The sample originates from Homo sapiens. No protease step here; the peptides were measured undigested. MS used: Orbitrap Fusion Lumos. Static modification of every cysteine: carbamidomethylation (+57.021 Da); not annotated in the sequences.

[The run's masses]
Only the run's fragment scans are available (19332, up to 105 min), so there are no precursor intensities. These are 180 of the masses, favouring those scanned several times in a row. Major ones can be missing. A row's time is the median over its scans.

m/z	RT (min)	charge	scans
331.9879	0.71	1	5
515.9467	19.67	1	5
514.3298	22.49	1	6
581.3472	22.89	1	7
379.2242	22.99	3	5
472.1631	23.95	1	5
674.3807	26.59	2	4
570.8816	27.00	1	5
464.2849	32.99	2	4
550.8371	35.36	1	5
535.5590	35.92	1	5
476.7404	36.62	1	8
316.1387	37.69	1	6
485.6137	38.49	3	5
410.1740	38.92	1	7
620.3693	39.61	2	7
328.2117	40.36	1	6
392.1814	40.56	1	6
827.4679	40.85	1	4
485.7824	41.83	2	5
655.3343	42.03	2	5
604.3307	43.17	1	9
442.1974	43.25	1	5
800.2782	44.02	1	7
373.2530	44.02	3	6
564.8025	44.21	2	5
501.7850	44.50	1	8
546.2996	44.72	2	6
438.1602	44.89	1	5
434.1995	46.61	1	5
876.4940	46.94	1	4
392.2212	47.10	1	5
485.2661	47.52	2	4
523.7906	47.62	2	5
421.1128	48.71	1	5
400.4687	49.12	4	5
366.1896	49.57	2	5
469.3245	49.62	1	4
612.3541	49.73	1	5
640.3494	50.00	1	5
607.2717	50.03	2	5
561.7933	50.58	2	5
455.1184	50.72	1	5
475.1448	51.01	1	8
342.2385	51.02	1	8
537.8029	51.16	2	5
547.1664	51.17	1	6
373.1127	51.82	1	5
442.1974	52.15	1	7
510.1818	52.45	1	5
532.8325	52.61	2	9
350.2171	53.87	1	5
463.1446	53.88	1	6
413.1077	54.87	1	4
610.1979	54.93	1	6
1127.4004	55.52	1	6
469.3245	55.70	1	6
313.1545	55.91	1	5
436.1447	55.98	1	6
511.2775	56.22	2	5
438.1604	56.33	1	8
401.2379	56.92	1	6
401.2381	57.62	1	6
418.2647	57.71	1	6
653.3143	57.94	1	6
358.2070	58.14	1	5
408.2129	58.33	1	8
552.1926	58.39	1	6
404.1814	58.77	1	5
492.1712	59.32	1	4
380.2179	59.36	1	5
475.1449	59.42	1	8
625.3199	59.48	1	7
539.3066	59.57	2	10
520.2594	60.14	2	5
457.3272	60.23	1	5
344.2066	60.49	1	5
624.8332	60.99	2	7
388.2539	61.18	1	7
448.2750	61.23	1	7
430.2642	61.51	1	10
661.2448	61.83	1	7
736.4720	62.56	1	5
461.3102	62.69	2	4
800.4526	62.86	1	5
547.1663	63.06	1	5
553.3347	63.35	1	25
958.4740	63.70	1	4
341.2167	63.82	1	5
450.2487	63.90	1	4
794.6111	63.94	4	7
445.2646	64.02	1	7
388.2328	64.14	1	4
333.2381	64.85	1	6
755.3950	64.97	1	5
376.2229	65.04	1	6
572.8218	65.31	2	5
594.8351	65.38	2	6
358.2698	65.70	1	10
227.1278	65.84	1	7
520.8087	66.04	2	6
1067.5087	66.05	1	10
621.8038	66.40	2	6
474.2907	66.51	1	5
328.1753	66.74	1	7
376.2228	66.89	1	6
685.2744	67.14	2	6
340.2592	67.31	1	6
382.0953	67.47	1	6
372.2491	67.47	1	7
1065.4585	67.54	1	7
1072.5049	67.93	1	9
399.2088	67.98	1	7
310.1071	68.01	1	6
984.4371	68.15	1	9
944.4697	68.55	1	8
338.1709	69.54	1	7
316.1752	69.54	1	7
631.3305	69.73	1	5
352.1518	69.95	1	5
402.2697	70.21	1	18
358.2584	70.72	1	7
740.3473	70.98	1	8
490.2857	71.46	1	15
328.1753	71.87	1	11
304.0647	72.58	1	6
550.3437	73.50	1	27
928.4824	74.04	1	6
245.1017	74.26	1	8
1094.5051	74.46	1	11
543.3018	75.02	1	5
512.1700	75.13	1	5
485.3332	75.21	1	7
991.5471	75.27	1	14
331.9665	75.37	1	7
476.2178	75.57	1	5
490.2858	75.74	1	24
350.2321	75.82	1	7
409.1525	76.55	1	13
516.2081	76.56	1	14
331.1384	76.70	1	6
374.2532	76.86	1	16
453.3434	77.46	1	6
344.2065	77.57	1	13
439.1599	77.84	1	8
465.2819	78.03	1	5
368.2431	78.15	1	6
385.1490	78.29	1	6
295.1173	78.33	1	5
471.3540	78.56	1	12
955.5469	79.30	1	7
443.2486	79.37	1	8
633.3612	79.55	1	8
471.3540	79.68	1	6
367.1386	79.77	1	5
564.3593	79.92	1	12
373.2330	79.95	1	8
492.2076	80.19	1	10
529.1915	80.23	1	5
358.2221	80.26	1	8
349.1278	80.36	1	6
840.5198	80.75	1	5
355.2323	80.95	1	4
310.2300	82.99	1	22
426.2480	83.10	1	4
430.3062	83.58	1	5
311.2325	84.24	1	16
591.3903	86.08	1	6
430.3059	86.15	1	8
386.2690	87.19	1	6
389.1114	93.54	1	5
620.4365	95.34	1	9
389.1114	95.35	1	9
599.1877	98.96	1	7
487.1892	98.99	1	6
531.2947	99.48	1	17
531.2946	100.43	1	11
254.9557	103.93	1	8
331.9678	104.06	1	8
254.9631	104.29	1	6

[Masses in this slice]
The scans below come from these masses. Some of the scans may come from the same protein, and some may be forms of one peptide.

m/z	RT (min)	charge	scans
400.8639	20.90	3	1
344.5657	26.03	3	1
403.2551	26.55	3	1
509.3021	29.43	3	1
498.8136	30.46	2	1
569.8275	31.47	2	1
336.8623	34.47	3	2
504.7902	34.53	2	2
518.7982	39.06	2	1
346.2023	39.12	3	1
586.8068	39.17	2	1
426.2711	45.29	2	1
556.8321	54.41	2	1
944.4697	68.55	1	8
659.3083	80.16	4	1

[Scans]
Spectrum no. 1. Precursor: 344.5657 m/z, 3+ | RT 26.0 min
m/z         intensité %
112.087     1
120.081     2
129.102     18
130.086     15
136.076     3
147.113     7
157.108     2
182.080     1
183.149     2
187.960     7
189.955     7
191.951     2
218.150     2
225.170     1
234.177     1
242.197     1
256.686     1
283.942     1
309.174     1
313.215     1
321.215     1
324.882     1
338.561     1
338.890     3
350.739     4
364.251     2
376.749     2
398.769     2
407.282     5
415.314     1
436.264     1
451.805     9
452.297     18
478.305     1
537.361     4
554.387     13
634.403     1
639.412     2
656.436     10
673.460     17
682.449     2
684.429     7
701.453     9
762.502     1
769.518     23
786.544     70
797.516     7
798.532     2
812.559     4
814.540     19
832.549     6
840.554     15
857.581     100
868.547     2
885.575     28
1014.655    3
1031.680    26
Peaks accounted for: 147.113 y1 +K | 218.150 y2 +A | 478.305 y4 +FL | 634.403 y5 +R | 762.502 y6 +K | 554.387 b4 | 701.453 b5 +F | 814.540 b6 +L | 885.575 b7 +A | 129.102 y1-H2O | 130.086 y1-NH3 | 537.361 b4-NH3 | 684.429 b5-NH3 | 797.516 b6-NH3 | 398.769 b6-H2O²⁺ | 868.547 b7-NH3 | 242.197 a2 | 673.460 a5 | 786.544 a6 | 857.581 a7 | 338.561 parent-H2O³⁺ | 338.890 parent-NH3³⁺ | 1031.680 parent | 112.087 immonium R-NH3 | 120.081 immonium F
Candidate: RIKRFLAK (confidence 0.98)
Source protein: Large ribosomal subunit protein eL39 (RPL39, P62891)

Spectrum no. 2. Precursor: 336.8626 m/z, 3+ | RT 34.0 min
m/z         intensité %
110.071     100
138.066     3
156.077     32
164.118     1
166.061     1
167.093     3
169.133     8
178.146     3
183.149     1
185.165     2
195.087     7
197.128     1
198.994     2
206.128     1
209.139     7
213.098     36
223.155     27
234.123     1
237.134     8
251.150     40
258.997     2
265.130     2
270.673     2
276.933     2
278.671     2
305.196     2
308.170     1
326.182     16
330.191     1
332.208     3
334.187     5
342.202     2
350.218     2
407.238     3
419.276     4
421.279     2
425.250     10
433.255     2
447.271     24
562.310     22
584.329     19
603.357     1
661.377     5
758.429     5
Peaks accounted for: 156.077 y1 +H | 213.098 y2 +G | 326.182 y3 +I | 425.250 y4 +V | 562.310 y5 +H | 661.377 y6 +V | 758.429 y7 +P | 251.150 b2 +HL | 447.271 b4 +PV | 584.329 b5 +H | 342.202 b6²⁺ +V | 138.066 y1-H2O | 195.087 y2-H2O | 308.170 y3-H2O | 407.238 y4-H2O | 330.191 b3-H2O | 223.155 a2 | 419.276 a4 | 169.133 internal PV-CO | 197.128 internal PV | 209.139 internal VH-CO | 237.134 internal VH | 334.187 internal PVH | 350.218 internal HVI | 433.255 internal PVHV | 603.357 internal PVHVIG | 110.071 immonium H
Candidate: HLPVHVIGH (confidence 0.99)
Source protein: Rotatin (RTTN, Q86VV8)

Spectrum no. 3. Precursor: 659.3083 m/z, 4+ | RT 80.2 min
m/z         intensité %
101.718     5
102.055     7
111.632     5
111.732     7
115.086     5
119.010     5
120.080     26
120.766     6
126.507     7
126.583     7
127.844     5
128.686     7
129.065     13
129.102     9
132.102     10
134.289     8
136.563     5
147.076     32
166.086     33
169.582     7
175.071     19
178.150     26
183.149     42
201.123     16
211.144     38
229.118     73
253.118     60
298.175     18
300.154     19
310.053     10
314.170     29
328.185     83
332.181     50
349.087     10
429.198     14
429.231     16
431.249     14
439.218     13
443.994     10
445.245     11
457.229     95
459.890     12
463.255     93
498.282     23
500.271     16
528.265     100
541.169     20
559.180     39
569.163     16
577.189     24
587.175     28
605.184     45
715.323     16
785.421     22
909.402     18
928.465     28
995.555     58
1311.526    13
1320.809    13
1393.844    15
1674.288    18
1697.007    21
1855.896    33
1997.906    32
Peaks accounted for: no assignments
Candidate: no reliable match

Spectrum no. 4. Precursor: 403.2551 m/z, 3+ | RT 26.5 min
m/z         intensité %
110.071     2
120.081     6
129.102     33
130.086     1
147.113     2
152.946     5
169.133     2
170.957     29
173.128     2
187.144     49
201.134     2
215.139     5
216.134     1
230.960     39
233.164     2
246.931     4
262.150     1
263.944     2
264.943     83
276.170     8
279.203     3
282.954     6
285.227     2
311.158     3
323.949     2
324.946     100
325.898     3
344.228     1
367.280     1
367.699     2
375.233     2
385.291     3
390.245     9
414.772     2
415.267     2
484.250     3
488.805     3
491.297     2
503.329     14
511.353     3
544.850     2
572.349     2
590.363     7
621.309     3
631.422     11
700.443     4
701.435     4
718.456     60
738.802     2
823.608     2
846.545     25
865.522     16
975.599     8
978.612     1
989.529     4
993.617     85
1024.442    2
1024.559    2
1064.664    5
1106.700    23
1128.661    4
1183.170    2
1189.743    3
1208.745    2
Peaks accounted for: 147.113 y1 +K | 390.245 y3 +SR | 503.329 y4 +I | 631.422 y5 +K | 718.456 y6 +S | 846.545 y7 +K | 993.617 y8 +F | 1106.700 y9 +L | 215.139 b2 +TL | 129.102 y1-H2O | 130.086 y1-NH3 | 700.443 y6-H2O | 701.435 y6-NH3 | 414.772 y7-H2O²⁺ | 415.267 y7-NH3²⁺ | 975.599 y8-H2O | 544.850 y9-H2O²⁺ | 187.144 a2 | 216.134 internal KS | 276.170 internal FK | 344.228 internal KSK | 491.297 internal FKSK | 120.081 immonium F
Candidate: TLFKSKISRK (confidence 0.99)
Source protein: Septin-9 (SEPTIN9, Q9UHD8)

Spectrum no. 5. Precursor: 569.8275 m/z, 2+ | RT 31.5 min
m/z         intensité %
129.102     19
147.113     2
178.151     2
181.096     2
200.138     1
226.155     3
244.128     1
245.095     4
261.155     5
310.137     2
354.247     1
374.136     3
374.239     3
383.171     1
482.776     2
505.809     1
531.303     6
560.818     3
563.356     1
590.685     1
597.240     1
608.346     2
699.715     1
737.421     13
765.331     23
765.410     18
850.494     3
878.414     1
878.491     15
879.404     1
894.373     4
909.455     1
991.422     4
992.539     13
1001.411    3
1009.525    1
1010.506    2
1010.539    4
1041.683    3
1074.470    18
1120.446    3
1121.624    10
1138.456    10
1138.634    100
Peaks accounted for: 147.113 y1 +K | 261.155 y2 +N | 374.239 y3 +L | 608.346 y5 +PH | 531.303 b4 | 765.410 b6 +PH | 878.491 b7 +L | 992.539 b8 +N | 129.102 y1-H2O | 244.128 y2-NH3 | 737.421 a6 | 560.818 parent-H2O²⁺
Candidate: RIFNPHLNK (confidence 0.99)
Source protein: Transcription cofactor vestigial-like protein 4 (VGLL4, Q14135)

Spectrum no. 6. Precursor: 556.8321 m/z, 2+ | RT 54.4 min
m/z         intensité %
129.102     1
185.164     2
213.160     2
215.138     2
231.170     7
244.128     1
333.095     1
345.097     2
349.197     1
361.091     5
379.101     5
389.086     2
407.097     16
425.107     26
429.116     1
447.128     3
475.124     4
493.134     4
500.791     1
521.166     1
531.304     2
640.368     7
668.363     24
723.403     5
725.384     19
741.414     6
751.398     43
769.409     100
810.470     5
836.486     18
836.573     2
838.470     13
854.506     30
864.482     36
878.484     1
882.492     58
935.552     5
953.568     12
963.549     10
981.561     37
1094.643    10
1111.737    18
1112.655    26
Peaks accounted for: 231.170 y2 +VL | 531.304 b4 | 668.363 b5 +H | 769.409 b6 +T | 882.492 b7 +I | 981.561 b8 +V | 213.160 y2-H2O | 751.398 b6-H2O | 864.482 b7-H2O | 963.549 b8-H2O | 640.368 a5 | 741.414 a6 | 953.568 a8 | 1112.655 parent | 215.138 internal TI
Candidate: FRNLHTIVL (confidence 0.99)
Source protein: F-box only protein 38 (FBXO38, Q6PIJ6)

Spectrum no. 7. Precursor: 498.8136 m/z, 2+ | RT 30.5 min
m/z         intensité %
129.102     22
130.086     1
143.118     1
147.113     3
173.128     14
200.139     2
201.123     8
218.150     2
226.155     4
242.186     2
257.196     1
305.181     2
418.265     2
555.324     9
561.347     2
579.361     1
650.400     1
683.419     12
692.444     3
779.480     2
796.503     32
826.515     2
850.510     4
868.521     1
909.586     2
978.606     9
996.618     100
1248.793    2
Peaks accounted for: 147.113 y1 +K | 218.150 y2 +A | 305.181 y3 +S | 418.265 y4 +L | 555.324 y5 +H | 683.419 y6 +K | 796.503 y7 +L | 909.586 y8 +I | 201.123 b2 +SI | 579.361 b5 +LKH | 692.444 b6 +L | 779.480 b7 +S | 850.510 b8 +A | 129.102 y1-H2O | 130.086 y1-NH3 | 200.139 y2-H2O | 561.347 b5-H2O | 173.128 a2 | 996.618 parent | 242.186 internal LK
Candidate: SILKHLSAK (confidence 0.99)
Source protein: PHD finger protein 12 (PHF12, Q96QT6)

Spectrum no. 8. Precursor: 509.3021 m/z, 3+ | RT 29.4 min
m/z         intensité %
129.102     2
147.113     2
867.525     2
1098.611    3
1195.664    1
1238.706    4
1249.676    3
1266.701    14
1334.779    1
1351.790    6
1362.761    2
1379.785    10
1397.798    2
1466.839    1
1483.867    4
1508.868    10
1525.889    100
Peaks accounted for: 147.113 y1 +K | 867.525 b7 | 1098.611 b10 +SSG | 1195.664 b11 +P | 1266.701 b12 +A | 1379.785 b13 +L | 129.102 y1-H2O | 1238.706 y12-H2O | 1351.790 y13-H2O | 1249.676 b12-NH3 | 1362.761 b13-NH3 | 1525.889 parent
Candidate: RLRRLGDSSGPALK (confidence 0.90)
Source protein: Septin-9 (SEPTIN9, Q9UHD8)

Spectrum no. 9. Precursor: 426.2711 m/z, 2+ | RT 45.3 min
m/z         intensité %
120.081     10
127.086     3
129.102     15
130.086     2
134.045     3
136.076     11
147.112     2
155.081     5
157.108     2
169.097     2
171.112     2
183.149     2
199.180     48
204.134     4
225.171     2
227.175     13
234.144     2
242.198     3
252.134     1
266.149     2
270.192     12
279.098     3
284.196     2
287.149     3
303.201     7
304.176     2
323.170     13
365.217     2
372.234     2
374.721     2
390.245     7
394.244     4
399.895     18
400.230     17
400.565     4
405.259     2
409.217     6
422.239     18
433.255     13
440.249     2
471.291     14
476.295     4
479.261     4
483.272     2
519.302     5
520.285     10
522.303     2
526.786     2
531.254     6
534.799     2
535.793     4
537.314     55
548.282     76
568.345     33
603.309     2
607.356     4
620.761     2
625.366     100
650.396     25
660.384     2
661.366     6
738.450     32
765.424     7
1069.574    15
Peaks accounted for: 147.112 y1 +K | 204.134 y2 +G | 303.201 y3 +V | 471.291 y5 +PA | 568.345 y6 +P | 625.366 y7 +G | 738.450 y8 +L | 227.175 b2 +IL | 284.196 b3 +G | 129.102 y1-H2O | 130.086 y1-NH3 | 199.180 a2 | 252.134 internal GPP | 266.149 internal PPA | 323.170 internal GPPA | 365.217 internal LGPP | 422.239 internal PPAVG
Candidate: ILGPPAVGK (confidence 0.99)
Source protein: Adenylate kinase 7 (AK7, Q96M32)

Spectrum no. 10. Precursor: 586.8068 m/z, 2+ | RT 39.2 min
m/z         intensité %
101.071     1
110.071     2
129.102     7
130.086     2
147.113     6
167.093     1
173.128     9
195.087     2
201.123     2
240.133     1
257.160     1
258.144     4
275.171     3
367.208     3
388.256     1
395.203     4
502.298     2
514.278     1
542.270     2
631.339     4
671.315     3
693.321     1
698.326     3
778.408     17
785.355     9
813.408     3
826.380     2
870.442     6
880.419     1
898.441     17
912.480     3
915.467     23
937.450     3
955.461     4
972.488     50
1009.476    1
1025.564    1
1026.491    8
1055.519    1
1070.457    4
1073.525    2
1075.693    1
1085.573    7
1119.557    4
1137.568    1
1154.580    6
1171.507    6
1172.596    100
Peaks accounted for: 147.113 y1 +K | 275.171 y2 +Q | 388.256 y3 +L | 502.298 y4 +N | 631.339 y5 +E | 778.408 y6 +F | 915.467 y7 +H | 972.488 y8 +G | 1085.573 y9 +L | 201.123 b2 +SL | 258.144 b3 +G | 395.203 b4 +H | 542.270 b5 +F | 671.315 b6 +E | 785.355 b7 +N | 898.441 b8 +L | 1026.491 b9 +Q | 129.102 y1-H2O | 130.086 y1-NH3 | 257.160 y2-H2O | 955.461 y8-NH3 | 240.133 b3-H2O | 1009.476 b9-NH3 | 173.128 a2 | 367.208 a4 | 514.278 a5 | 870.442 a8 | 1172.596 parent | 167.093 internal GH-CO | 195.087 internal GH | 101.071 immonium Q | 110.071 immonium H
Candidate: SLGHFENLQK (confidence 0.99)
Source protein: Cip1-interacting zinc finger protein (CIZ1, Q9ULV3)

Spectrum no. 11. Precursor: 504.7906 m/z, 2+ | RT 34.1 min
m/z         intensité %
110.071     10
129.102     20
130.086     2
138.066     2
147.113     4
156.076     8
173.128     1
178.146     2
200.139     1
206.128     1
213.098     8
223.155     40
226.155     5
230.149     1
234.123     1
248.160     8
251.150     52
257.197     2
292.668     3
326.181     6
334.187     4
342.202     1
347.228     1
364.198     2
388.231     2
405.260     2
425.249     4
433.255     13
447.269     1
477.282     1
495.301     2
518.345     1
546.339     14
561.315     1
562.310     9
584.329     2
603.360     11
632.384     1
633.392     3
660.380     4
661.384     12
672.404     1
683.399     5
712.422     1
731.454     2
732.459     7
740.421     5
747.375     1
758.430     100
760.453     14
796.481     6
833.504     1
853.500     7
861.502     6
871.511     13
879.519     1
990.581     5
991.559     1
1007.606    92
Same neutral mass as scan 2, in a different charge state and at about the same time. Recurring here: scan 2's b5, b6²⁺, y1, y2, y3, y4, y5 and y7.
Peaks accounted for: 156.076 y1 +H | 213.098 y2 +G | 326.181 y3 +I | 425.249 y4 +V | 562.310 y5 +H | 758.430 y7 +PV | 871.511 y8 +L | 251.150 b2 +HL | 447.269 b4 +PV | 584.329 b5 +H | 292.668 b5²⁺ | 683.399 b6 +V | 342.202 b6²⁺ | 796.481 b7 +I | 853.500 b8 +G | 138.066 y1-H2O | 223.155 a2 | 334.187 internal PVH | 433.255 internal PVHV | 546.339 internal PVHVI | 603.360 internal PVHVIG | 110.071 immonium H
Candidate: HLPVHVIGH (confidence 0.99)
Source protein: Rotatin (RTTN, Q86VV8)

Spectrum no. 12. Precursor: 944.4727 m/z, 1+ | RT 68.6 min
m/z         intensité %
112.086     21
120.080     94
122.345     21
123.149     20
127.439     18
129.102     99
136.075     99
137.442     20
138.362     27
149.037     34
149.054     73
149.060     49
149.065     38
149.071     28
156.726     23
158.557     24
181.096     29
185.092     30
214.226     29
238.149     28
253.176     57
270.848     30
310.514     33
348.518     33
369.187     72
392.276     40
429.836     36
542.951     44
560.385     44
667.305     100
Peaks accounted for: 369.187 y4 | 120.080 immonium F | 136.075 immonium Y
Candidate: KYHFGGHV (confidence 0.60)
Source protein: Putative uncharacterized protein encoded by LINC00158 (LINC00158, P58513), if the peptide is right

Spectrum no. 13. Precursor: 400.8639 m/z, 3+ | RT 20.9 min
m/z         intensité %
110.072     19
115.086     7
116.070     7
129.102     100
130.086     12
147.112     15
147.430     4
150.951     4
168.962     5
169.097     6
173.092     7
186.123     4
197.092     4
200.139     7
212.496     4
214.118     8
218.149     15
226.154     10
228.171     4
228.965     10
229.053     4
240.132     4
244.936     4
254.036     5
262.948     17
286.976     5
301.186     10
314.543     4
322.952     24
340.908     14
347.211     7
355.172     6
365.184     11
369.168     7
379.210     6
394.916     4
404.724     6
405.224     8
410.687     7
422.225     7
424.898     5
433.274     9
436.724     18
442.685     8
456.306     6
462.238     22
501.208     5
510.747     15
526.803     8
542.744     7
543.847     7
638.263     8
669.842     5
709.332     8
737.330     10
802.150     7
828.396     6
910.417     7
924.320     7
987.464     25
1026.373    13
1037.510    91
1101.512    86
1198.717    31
Peaks accounted for: 147.112 y1 +K | 218.149 y2 +A | 365.184 y3 +M[Oxidation] | 379.210 y6²⁺ +RHV | 436.724 y7²⁺ +D | 987.464 y8 +D | 1101.512 y9 +N | 214.118 b2 +VN | 737.330 b6 | 369.168 b6²⁺ | 129.102 y1-H2O | 130.086 y1-NH3 | 200.139 y2-H2O | 301.186 y3-CH4SO | 347.211 y6-CH4SO²⁺ | 404.724 y7-CH4SO²⁺ | 1037.510 y9-CH4SO | 542.744 y9-NH3²⁺ | 197.092 b2-NH3 | 186.123 a2 | 709.332 a6 | 501.208 internal NDDR | 110.072 immonium H
Candidate: VNDDRHVM[Oxidation]AK (confidence 0.99)
Source protein: Interleukin enhancer-binding factor 3 (ILF3, Q12906)

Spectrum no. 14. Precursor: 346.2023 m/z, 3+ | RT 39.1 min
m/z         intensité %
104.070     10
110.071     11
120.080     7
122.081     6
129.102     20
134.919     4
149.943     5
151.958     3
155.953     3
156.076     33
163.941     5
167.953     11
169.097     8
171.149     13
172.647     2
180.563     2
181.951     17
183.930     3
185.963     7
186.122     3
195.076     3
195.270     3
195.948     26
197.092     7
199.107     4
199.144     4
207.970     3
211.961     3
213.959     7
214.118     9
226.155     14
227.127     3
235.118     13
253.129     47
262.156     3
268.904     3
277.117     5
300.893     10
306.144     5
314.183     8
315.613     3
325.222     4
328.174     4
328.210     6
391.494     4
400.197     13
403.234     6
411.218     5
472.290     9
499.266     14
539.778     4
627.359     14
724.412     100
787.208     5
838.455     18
Peaks accounted for: 156.076 y1 +H | 253.129 y2 +P | 400.197 y3 +F | 499.266 y4 +V | 627.359 y5 +K | 314.183 y5²⁺ | 724.412 y6 +P | 838.455 y7 +N | 199.144 b2 +VV | 235.118 y2-H2O | 411.218 y7-NH3²⁺ | 171.149 a2 | 186.122 internal VN-CO | 214.118 internal VN | 226.155 internal PK | 325.222 internal PKV | 472.290 internal PKVF | 110.071 immonium H | 120.080 immonium F
Candidate: VVNPKVFPH (confidence 0.99)
Source protein: GATOR1 complex protein DEPDC5 (DEPDC5, O75140)

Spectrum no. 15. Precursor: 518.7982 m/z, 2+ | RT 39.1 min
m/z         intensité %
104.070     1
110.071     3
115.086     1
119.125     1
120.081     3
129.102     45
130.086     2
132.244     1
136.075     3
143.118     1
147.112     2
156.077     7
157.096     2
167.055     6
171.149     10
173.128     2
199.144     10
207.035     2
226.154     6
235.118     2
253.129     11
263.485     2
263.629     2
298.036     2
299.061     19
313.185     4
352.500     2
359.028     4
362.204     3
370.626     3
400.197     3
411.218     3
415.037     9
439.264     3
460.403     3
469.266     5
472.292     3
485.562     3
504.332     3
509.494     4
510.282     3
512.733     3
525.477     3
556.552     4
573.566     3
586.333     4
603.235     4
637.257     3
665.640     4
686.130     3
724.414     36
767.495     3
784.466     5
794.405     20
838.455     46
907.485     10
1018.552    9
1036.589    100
Same neutral mass as scan 14, in a different charge state and at about the same time. Shared peaks include that scan's b2, y1, y2, y3, y6 and y7.
Peaks accounted for: 156.077 y1 +H | 253.129 y2 +P | 400.197 y3 +F | 724.414 y6 +PKV | 838.455 y7 +N | 469.266 y8²⁺ +V | 199.144 b2 +VV | 313.185 b3 +N | 784.466 b7 | 235.118 y2-H2O | 411.218 y7-NH3²⁺ | 171.149 a2 | 510.282 parent-NH3²⁺ | 1036.589 parent | 439.264 internal VNPK | 472.292 internal PKVF | 110.071 immonium H | 120.081 immonium F
Candidate: VVNPKVFPH (confidence 0.98)
Source protein: GATOR1 complex protein DEPDC5 (DEPDC5, O75140)

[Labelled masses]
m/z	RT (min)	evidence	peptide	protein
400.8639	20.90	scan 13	VNDDRHVM[Oxidation]AK	ILF3
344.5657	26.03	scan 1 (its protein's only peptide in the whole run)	RIKRFLAK	RPL39 (rests on one peptide)
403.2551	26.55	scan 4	TLFKSKISRK	SEPTIN9
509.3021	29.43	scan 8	RLRRLGDSSGPALK	SEPTIN9
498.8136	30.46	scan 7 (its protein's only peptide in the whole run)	SILKHLSAK	PHF12 (rests on one peptide)
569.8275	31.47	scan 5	RIFNPHLNK	VGLL4
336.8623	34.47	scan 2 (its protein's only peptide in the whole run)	HLPVHVIGH	RTTN (rests on one peptide)
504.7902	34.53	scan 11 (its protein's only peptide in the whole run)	HLPVHVIGH	RTTN (rests on one peptide)
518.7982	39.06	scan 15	VVNPKVFPH	DEPDC5
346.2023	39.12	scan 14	VVNPKVFPH	DEPDC5
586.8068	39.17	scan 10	SLGHFENLQK	CIZ1
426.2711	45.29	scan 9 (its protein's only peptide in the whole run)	ILGPPAVGK	AK7 (rests on one peptide)
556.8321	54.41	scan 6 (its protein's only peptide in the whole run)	FRNLHTIVL	FBXO38 (rests on one peptide)
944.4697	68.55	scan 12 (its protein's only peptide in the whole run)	KYHFGGHV (uncertain)	LINC00158, if the peptide is right (rests on one peptide)
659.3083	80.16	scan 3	unassigned	-

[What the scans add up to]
- Scans 4 and 8: 2 peptides of Septin-9 (SEPTIN9, Q9UHD8). These scans cover residues 15-28 and 317-326 of its 586 residues.